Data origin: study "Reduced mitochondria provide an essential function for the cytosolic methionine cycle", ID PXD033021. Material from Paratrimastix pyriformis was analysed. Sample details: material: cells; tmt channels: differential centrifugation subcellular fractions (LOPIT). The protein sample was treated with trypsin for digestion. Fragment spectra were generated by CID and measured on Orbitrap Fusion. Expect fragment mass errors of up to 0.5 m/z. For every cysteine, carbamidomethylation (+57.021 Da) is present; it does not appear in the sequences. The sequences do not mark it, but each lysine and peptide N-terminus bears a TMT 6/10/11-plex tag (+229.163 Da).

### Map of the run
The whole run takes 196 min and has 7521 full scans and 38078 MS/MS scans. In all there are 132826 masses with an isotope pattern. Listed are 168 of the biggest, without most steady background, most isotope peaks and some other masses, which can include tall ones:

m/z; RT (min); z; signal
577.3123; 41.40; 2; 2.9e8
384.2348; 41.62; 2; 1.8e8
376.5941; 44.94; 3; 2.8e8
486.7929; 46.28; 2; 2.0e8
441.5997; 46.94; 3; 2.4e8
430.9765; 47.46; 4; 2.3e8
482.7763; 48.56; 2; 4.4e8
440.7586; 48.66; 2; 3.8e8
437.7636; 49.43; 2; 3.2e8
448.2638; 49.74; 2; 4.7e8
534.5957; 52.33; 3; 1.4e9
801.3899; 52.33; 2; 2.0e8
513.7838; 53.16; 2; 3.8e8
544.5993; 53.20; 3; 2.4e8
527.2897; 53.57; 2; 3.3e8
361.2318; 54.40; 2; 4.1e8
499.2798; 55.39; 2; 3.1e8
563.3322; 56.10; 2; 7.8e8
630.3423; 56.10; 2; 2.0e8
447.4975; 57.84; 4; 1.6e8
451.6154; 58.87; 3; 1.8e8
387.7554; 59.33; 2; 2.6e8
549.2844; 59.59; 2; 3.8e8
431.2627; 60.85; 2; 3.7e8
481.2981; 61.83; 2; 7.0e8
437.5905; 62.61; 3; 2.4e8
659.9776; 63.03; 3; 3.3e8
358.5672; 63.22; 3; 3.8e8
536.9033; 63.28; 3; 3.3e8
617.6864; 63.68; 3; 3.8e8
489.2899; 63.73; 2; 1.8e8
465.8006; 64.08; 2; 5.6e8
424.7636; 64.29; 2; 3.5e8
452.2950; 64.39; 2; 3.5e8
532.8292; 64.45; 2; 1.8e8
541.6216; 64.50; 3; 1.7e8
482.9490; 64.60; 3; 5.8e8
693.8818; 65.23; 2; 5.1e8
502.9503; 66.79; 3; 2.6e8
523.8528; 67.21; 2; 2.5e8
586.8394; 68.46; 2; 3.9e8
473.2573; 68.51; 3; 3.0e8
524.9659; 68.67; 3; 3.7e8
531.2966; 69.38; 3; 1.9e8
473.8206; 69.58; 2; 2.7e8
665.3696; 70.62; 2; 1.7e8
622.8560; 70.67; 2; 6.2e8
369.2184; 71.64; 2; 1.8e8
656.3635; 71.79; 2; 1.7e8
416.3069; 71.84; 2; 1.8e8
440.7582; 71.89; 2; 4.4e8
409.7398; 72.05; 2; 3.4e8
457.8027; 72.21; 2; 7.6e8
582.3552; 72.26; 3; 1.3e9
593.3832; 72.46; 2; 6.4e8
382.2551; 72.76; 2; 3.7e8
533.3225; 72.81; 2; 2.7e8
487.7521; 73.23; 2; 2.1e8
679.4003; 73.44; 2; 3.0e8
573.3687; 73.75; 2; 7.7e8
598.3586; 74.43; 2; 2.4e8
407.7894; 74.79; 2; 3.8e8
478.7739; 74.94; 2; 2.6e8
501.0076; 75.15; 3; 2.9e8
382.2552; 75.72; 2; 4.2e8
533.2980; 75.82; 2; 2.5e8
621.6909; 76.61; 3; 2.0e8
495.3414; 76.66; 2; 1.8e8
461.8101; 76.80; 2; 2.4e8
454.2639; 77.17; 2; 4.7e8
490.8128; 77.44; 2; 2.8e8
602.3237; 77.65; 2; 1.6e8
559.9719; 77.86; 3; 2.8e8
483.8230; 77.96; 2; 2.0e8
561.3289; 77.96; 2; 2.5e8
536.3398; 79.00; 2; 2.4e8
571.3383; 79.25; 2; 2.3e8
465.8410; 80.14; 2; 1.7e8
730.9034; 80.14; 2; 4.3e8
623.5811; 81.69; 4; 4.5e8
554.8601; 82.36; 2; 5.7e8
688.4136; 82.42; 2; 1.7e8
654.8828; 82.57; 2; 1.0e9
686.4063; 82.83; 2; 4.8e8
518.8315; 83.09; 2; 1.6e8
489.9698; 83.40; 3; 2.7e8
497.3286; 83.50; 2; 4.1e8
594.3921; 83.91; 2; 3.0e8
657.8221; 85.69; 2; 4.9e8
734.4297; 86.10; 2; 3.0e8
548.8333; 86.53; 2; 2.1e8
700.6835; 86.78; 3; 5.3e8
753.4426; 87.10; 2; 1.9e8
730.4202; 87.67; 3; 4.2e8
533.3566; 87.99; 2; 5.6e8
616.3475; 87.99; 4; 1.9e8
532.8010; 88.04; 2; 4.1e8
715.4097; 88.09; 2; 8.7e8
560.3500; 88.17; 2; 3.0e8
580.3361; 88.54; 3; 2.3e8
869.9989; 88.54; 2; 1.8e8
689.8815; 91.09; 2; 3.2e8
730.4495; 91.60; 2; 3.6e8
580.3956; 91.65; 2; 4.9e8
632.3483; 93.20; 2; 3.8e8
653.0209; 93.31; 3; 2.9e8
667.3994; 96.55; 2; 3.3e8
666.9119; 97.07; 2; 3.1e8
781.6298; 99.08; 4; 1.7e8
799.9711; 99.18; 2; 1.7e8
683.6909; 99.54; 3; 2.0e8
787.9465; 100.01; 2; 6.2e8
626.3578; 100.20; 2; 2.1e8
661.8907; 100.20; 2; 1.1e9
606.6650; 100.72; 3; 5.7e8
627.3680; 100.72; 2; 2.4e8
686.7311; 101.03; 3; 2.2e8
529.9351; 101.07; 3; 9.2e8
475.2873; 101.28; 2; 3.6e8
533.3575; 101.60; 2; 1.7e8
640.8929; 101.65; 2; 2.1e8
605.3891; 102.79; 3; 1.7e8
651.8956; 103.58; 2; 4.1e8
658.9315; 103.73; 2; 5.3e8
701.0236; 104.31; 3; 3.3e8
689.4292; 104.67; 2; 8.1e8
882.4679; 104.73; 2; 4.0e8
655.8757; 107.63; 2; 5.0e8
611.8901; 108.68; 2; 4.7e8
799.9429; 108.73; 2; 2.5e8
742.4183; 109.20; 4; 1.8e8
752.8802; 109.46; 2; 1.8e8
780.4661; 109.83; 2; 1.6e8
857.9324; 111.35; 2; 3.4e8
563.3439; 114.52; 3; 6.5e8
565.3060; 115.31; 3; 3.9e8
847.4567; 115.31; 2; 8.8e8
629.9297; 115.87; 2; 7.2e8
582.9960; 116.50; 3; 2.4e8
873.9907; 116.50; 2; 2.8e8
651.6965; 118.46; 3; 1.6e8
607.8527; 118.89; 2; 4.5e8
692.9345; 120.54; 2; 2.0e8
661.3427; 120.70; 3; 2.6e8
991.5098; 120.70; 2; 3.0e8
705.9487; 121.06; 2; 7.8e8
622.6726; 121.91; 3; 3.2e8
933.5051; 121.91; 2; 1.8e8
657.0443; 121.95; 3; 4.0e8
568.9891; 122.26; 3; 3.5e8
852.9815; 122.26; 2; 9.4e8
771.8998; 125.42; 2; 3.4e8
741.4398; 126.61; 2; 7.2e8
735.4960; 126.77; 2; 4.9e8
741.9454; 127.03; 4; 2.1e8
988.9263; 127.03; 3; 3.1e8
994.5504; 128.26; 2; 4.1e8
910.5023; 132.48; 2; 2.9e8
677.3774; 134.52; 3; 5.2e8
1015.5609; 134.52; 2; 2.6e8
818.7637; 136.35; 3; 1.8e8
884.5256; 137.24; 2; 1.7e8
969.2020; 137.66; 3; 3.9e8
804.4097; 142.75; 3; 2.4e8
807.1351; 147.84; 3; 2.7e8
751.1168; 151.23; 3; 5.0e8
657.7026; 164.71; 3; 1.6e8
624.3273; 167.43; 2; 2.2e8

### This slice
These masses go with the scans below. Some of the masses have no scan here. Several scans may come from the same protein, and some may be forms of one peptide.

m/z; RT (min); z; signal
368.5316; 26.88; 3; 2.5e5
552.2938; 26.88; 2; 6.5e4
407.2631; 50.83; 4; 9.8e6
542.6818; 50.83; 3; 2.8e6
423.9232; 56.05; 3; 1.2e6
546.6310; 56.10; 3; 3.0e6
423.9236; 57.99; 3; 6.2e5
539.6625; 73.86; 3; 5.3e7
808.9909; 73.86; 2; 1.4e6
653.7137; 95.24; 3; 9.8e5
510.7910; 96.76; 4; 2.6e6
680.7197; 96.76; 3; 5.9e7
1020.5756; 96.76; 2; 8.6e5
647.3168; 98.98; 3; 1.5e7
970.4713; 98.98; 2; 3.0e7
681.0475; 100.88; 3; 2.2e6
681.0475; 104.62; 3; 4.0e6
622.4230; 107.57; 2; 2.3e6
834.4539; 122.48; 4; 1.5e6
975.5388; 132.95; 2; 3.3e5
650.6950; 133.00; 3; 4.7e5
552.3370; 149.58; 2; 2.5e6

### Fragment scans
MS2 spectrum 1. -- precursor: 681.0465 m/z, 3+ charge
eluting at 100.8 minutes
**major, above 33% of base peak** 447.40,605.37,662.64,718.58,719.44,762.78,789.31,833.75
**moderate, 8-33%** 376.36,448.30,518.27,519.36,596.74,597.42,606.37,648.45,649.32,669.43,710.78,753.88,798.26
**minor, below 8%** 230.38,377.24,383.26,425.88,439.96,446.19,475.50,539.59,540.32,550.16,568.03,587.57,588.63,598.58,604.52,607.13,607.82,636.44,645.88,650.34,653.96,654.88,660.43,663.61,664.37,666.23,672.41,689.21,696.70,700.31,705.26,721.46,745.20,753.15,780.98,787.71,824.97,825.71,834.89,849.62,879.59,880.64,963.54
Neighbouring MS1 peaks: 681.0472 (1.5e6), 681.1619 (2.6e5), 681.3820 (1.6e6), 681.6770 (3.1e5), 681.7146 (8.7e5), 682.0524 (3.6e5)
Ranked matches:
* GHLN(deam)NIAQNMLSAAK | very weak, 30%
* GHLNN(deam)IAQNMLSAAK | very weak, 30%
* GHLNNIAQ(deam)NMLSAAK | very weak, 30%
The doubt is over which residue is modified.
Fragment assignments for the first candidate:
662.64	b10++
447.40	y2
833.75	b14++
605.37	y4
762.78	b12++
718.58	y5
376.36	y1
798.26	b13++
518.27	y3
753.88	b12-H2O++ or b12-NH3++
596.74	b9++
606.37	y4 iso1
448.30	y2 iso1
377.24	y1 iso1
753.15	y12++
849.62	y6
879.59	b6
963.54	y7

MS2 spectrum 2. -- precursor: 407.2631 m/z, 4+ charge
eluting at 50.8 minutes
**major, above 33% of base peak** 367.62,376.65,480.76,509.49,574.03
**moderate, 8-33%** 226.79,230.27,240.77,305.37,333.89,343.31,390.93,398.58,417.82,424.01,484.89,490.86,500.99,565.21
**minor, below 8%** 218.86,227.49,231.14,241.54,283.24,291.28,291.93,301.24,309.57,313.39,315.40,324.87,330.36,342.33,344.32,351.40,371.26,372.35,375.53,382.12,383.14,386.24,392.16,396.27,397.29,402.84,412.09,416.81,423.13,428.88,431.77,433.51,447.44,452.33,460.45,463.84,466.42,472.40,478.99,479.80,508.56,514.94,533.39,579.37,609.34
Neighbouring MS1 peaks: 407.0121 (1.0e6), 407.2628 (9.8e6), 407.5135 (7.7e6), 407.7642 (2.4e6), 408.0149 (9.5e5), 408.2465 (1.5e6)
Ranked matches:
* IHEGNLKK | very strong, 99%
Fragment assignments:
509.49	y5++
480.76	b2
367.62	y2++
376.65	y1
574.03	y6++
305.37	b3++
424.01	y3++
565.21	y6-H2O++
333.89	b4++
390.93	b5++

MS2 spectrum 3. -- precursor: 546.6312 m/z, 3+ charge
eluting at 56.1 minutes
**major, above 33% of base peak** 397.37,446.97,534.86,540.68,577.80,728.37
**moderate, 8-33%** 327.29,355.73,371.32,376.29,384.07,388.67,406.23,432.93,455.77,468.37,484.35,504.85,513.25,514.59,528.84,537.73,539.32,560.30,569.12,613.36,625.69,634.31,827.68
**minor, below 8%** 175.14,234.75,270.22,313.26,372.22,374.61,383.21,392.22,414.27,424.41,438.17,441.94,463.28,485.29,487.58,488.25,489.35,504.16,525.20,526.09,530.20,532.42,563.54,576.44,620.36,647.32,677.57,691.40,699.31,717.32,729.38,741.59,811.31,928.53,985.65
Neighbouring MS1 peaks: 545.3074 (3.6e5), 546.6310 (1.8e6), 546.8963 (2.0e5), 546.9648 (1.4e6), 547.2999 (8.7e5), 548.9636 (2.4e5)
Ranked matches:
* THANGTVDEIPVR | very strong, 99%
Fragment assignments:
728.37	y6
397.37	b6-H2O++
540.68	p-H2O+++
446.97	b7-H2O++
577.80	b9++
371.32	y3
827.68	y7
513.25	b8++
406.23	b6++
484.35	y4
455.77	b7++ or y8-H2O++
613.36	y5
569.12	b9-H2O++
327.29	b4++
355.73	b5++ or y6-H2O++
468.37	b2
634.31	b10++
539.32	b3
729.38	y6 iso1
985.65	y9
234.75	b2++
270.22	b3++
928.53	y8
485.29	y4 iso1
414.27	y7++
372.22	y3 iso1
175.14	y1

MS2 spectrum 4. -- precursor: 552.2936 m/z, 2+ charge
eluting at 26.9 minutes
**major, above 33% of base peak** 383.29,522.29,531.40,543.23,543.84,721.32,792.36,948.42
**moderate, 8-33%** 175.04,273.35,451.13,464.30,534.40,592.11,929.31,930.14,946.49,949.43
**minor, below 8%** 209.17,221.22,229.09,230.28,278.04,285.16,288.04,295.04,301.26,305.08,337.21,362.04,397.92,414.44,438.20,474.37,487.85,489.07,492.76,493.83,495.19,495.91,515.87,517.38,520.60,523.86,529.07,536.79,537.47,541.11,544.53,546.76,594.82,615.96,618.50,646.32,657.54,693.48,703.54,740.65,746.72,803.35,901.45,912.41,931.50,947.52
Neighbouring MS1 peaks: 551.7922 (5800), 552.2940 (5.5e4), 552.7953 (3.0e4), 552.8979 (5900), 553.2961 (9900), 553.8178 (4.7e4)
Ranked matches:
* AYQEAHR | strong, 95%
Fragment assignments:
543.23	p-H2O++
721.32	b4
383.29	y3
792.36	b5
175.04	y1
929.31	b6
592.11	b3
273.35	a1
930.14	b6 iso1
464.30	b2
803.35	y6
495.19	y4-NH3
301.26	b1
912.41	b6-NH3

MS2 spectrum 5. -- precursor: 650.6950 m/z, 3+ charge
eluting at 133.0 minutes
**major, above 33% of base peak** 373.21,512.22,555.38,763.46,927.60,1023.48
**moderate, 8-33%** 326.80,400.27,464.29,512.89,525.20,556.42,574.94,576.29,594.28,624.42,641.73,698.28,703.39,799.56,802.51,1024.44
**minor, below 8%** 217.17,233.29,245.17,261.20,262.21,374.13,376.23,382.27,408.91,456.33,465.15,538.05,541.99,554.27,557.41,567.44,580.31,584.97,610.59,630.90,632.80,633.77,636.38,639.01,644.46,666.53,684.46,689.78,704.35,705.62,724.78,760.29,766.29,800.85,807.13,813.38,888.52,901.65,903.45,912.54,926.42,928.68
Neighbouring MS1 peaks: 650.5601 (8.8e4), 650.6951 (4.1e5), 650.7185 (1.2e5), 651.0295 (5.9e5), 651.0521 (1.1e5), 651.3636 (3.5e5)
Ranked matches:
* LLVPFQPYPQEAYR | very strong, 99%
Fragment assignments:
555.38	b3
512.22	y8++
1023.48	y8
927.60	b6
763.46	y6
1024.44	y8 iso1
799.56	b5
326.80	b4++
624.42	a4
576.29	y9++
594.28	b8++
556.42	b3 iso1
698.28	y11++
400.27	b5++
926.42	y7
456.33	b2
928.68	b6 iso1
888.52	b13++

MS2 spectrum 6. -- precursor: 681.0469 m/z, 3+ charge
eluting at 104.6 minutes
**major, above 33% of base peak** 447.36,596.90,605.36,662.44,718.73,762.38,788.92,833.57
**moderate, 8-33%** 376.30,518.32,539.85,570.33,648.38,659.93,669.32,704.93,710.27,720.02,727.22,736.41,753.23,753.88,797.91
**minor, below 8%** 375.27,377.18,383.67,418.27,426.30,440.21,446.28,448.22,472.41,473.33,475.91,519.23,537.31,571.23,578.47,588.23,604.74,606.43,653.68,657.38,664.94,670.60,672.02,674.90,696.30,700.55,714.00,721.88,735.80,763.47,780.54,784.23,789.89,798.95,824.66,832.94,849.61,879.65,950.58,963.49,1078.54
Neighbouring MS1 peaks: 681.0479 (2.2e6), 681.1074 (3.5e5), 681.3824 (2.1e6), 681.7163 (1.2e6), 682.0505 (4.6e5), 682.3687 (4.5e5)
Ranked matches:
* GHLNN(deam)IAQNMLSAAK | weak, 50%
* GHLN(deam)NIAQNMLSAAK | weak, 45%
The doubt is over which residue is modified.
Fragment assignments for the first candidate:
718.73	b11++ or y5
662.44	b10++
788.92	b13-H2O++
605.36	y4
447.36	y2
596.90	b9++
833.57	b14++
762.38	b12++
376.30	y1
518.32	y3
753.23	y12++
797.91	b13++
753.88	b12-NH3++ or b12-H2O++
539.85	b8++
950.58	b7
475.91	b7++
963.49	y7
606.43	y4 iso1
849.61	y6
448.22	y2 iso1
879.65	b6
519.23	y3 iso1
377.18	y1 iso1
1078.54	b8
700.55	y5-H2O

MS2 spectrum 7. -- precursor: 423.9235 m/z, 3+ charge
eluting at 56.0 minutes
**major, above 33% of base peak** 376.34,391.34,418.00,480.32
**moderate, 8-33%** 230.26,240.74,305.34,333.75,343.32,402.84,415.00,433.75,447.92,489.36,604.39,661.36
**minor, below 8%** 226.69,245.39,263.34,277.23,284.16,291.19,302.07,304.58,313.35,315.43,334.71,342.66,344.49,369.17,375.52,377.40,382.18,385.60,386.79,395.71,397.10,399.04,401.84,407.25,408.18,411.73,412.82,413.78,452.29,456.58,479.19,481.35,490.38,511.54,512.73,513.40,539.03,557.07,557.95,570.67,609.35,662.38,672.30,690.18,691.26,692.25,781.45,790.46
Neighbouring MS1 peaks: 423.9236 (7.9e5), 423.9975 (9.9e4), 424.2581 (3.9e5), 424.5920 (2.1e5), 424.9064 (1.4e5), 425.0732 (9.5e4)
Against scan 2, this peptide measures about 356.27 Da lighter. The peaks in common include scan 2's b2, b3++, b4++, b5++ and y1. Moved by the same mass, divided by the ion's charge: that scan's y6++ to 395.71 (y5++ here).
Ranked matches:
* IHEGN(deam)LK | very strong, 99%
Fragment assignments:
391.34	b5++
376.34	y1
418.00	p-H2O+++
480.32	b2
489.36	y2
333.75	b4++
305.34	b3++
661.36	y4
447.92	b6++
240.74	b2++
604.39	y3
343.32	b1
377.40	y1 iso1
481.35	b2 iso1
395.71	y5++
490.38	y2 iso1
452.29	a2
662.38	y4 iso1
781.45	b5
609.35	b3
790.46	y5

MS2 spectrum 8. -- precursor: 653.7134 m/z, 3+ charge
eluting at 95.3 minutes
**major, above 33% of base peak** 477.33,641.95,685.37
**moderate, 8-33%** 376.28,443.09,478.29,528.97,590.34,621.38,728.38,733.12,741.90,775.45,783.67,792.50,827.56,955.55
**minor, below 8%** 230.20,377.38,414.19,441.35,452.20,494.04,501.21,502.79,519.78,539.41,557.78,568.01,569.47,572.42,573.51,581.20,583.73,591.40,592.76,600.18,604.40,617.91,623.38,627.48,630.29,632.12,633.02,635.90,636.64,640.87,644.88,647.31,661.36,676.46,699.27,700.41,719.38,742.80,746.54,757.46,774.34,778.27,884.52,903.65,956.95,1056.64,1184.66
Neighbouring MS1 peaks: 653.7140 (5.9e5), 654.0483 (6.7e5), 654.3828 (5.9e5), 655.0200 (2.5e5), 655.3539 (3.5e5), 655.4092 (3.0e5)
Ranked matches:
* GVDVQVGATQNALTK | very strong, 99%
Fragment assignments:
685.37	b12++
477.33	y2
792.50	b14++
376.28	y1
741.90	b13++
590.34	y3
528.97	b9++
783.67	b14-H2O++
775.45	y5
827.56	b6
728.38	b5
955.55	b8
443.09	b7++
733.12	b13-H2O++
661.36	y4
676.46	b12-H2O++
640.87	b11-H2O++
519.78	b9-H2O++
903.65	y6
591.40	y3 iso1
592.76	b10++
557.78	y9-H2O++
757.46	y5-H2O
884.52	b7
1056.64	b9
502.79	y7++
700.41	a5
377.38	y1 iso1
1184.66	b10

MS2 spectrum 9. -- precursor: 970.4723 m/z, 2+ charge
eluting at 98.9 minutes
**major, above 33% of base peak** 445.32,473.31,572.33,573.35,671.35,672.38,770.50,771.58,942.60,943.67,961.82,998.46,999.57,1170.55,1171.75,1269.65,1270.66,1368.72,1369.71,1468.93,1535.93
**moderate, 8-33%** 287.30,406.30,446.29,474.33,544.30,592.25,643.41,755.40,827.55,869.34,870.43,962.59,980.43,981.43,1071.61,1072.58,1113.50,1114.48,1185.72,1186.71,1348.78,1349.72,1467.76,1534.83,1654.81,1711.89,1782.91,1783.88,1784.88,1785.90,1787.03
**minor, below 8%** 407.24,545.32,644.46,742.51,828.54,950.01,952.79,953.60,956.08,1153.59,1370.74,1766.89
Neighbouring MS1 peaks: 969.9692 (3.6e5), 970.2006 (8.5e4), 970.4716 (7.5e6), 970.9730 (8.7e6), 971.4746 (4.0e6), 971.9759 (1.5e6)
Ranked matches:
* GWVVVGDENYGEGSSR | very strong, 99%
Fragment assignments:
671.35	b4
942.60	b7
572.33	b3
998.46	y9
1170.55	y11
473.31	b2
770.50	b5
1269.65	y12
961.82	p-H2O++
672.38	b4 iso1
1368.72	y13
573.35	b3 iso1
445.32	a2
869.34	y8
406.30	y4
870.43	y8 iso1
544.30	a3
474.33	b2 iso1
1467.76	y14
1071.61	b8
981.43	y9-NH3
1534.83	b12
287.30	b1
827.55	b6
592.25	y6
980.43	y9-H2O
643.41	a4
755.40	y7
1185.72	b9
1113.50	y10
1348.78	b10
407.24	y4 iso1
828.54	b6 iso1
742.51	a5
1153.59	y11-NH3

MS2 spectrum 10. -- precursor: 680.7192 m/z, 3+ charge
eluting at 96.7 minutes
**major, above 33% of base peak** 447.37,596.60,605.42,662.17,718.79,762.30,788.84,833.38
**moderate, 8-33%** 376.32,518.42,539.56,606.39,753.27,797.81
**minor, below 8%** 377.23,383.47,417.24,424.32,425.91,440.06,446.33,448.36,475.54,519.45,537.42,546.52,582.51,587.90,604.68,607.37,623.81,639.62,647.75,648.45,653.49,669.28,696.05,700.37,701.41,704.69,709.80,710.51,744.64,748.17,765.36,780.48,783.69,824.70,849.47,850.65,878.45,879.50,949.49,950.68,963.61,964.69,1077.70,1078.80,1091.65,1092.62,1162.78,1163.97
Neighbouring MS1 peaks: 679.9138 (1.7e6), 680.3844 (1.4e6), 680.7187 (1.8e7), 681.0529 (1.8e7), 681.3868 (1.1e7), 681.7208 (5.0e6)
Ranked matches:
* GHLNNIAQNMLSAAK | very strong, 99%
Fragment assignments:
718.79	b11++
662.17	b10++
605.42	y4
596.60	b9++
447.37	y2
833.38	b14++
762.30	b12++
753.27	b12-H2O++ or b12-NH3++
518.42	y3
376.32	y1
797.81	b13++
606.39	y4 iso1
539.56	b8++
448.36	y2 iso1
475.54	b7++
377.23	y1 iso1
878.45	b6
949.49	b7
849.47	y6
963.61	y7
950.68	b7 iso1
537.42	b3
964.69	y7 iso1
879.50	b6 iso1
424.32	b2
1091.65	y8
1092.62	y8 iso1

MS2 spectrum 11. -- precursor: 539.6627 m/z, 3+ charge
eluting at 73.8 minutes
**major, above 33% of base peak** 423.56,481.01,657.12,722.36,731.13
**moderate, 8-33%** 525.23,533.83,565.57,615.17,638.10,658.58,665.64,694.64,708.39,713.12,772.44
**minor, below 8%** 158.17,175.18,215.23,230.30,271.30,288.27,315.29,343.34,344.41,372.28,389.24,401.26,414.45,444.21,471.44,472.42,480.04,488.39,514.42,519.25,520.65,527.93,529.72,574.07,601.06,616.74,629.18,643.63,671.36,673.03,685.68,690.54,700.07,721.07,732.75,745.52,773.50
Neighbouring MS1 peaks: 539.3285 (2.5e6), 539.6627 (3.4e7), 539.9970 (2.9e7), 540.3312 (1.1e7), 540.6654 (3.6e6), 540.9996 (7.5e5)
Ranked matches:
* LQADDKVTLR | very strong, 99%
Fragment assignments:
481.01	y6++
423.56	y5++
722.36	b9++
665.64	b8++
533.83	p-H2O+++
772.44	b5
615.17	b7++
565.57	b6++
638.10	y9++
713.12	b9-H2O++
773.50	b5 iso1
175.18	y1
343.34	b1
574.07	y8++

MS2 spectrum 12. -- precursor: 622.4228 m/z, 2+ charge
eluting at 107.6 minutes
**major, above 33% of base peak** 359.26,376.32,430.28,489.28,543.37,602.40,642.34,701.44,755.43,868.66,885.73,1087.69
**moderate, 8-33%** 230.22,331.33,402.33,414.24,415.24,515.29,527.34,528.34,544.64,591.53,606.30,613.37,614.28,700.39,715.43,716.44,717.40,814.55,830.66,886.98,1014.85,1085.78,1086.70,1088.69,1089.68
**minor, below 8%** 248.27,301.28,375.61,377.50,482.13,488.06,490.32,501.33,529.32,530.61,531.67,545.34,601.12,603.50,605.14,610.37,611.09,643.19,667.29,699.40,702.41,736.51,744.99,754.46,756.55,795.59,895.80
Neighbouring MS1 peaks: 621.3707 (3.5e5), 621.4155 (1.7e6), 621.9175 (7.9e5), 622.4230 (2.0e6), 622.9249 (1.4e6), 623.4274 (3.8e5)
Ranked matches:
* EALVLIK | very strong, 99%
Fragment assignments:
543.37	b3
602.40	y3
755.43	b5
376.32	y1
642.34	b4
701.44	y4
489.28	y2
885.73	y6
868.66	b6
430.28	b2
359.26	b1
814.55	y5
613.37	p-H2O++
331.33	a1
515.29	a3
402.33	a2
603.50	y3 iso1
377.50	y1 iso1
756.55	b5 iso1
490.32	y2 iso1
702.41	y4 iso1
643.19	b4 iso1

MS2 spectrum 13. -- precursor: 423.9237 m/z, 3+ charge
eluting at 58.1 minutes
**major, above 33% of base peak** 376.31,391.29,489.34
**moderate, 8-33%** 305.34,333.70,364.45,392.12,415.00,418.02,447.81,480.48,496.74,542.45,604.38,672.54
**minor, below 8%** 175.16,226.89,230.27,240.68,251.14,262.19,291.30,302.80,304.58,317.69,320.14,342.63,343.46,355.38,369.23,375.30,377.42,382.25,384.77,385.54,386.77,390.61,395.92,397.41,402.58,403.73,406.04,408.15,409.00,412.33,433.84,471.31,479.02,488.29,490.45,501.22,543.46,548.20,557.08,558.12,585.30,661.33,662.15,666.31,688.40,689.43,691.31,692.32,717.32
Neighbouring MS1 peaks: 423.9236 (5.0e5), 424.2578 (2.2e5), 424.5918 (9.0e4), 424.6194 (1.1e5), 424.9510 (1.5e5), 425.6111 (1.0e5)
Same precursor as scan 7, but 2 min later. Shared peaks include that scan's b3++, b4++, b5++, b6++, y1, y2, y3 and y4.
Ranked matches:
* IHEGN(deam)LK | very strong, 99%
Fragment assignments:
391.29	b5++
489.34	y2
376.31	y1
418.02	p-H2O+++
333.70	b4++
447.81	b6++
305.34	b3++
604.38	y3
661.33	y4
490.45	y2 iso1
377.42	y1 iso1
662.15	y4 iso1
666.31	b4

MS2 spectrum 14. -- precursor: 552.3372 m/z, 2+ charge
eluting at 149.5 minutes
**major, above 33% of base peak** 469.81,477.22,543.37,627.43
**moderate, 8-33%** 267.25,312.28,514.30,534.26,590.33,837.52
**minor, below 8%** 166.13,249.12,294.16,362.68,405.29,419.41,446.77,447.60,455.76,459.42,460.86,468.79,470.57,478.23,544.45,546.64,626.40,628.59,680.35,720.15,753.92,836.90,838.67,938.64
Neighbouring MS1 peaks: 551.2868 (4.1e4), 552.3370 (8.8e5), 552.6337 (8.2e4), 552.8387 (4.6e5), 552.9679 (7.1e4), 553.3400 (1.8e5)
Ranked matches:
* QGVLPLTF | very strong, 98%
Fragment assignments:
627.43	b4
477.22	y4
543.37	p-H2O++
837.52	b6
267.25	y2
514.30	b3
590.33	y5
938.64	b7
628.59	b4 iso1
166.13	y1
478.23	y4 iso1
838.67	b6 iso1

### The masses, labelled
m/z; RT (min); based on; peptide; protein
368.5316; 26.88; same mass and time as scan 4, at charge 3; AYQEAHR; Aconitate hydratase, mitochondrial (A0ABQ8UQ67)
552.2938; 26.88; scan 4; AYQEAHR; Aconitate hydratase, mitochondrial (A0ABQ8UQ67)
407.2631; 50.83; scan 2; IHEGNLKK; Aconitate hydratase, mitochondrial (A0ABQ8UQ67)
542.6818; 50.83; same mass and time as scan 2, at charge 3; IHEGNLKK; Aconitate hydratase, mitochondrial (A0ABQ8UQ67)
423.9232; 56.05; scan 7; IHEGN(deam)LK; Aconitate hydratase, mitochondrial (A0ABQ8UQ67)
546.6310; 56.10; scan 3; THANGTVDEIPVR; Aconitate hydratase, mitochondrial (A0ABQ8UQ67)
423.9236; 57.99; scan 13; IHEGN(deam)LK; Aconitate hydratase, mitochondrial (A0ABQ8UQ67)
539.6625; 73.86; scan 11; LQADDKVTLR; Aconitate hydratase, mitochondrial (A0ABQ8UQ67)
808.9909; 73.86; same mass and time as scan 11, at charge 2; LQADDKVTLR; Aconitate hydratase, mitochondrial (A0ABQ8UQ67)
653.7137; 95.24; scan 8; GVDVQVGATQNALTK; Aconitate hydratase, mitochondrial (A0ABQ8UQ67)
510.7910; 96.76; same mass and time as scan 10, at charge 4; GHLNNIAQNMLSAAK; Aconitate hydratase, mitochondrial (A0ABQ8UQ67)
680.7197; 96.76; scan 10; GHLNNIAQNMLSAAK; Aconitate hydratase, mitochondrial (A0ABQ8UQ67)
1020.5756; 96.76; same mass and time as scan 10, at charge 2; GHLNNIAQNMLSAAK; Aconitate hydratase, mitochondrial (A0ABQ8UQ67)
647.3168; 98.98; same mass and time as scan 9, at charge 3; GWVVVGDENYGEGSSR; Aconitate hydratase, mitochondrial (A0ABQ8UQ67)
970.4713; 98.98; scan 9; GWVVVGDENYGEGSSR; Aconitate hydratase, mitochondrial (A0ABQ8UQ67)
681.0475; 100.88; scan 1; GHLN(deam)NIAQNMLSAAK (site uncertain); Aconitate hydratase, mitochondrial (A0ABQ8UQ67)
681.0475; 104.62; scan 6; GHLNN(deam)IAQNMLSAAK (site uncertain); Aconitate hydratase, mitochondrial (A0ABQ8UQ67)
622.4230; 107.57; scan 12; EALVLIK; Aconitate hydratase, mitochondrial (A0ABQ8UQ67)
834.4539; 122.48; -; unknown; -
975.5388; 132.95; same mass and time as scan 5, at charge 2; LLVPFQPYPQEAYR; Aconitate hydratase, mitochondrial (A0ABQ8UQ67)
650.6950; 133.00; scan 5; LLVPFQPYPQEAYR; Aconitate hydratase, mitochondrial (A0ABQ8UQ67)
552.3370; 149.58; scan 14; QGVLPLTF; Aconitate hydratase, mitochondrial (A0ABQ8UQ67)

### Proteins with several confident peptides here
- Scans 1, 2, 3, 4, 5, 6, 7, 8, 9, 10, 11, 12, 13 and 14: 11 peptides of Aconitate hydratase, mitochondrial (PAPYR_5378, A0ABQ8UQ67). These scans cover residues 551-571, 592-621, 644-666, 689-704, 713-722 and 738-750 of its 780 residues.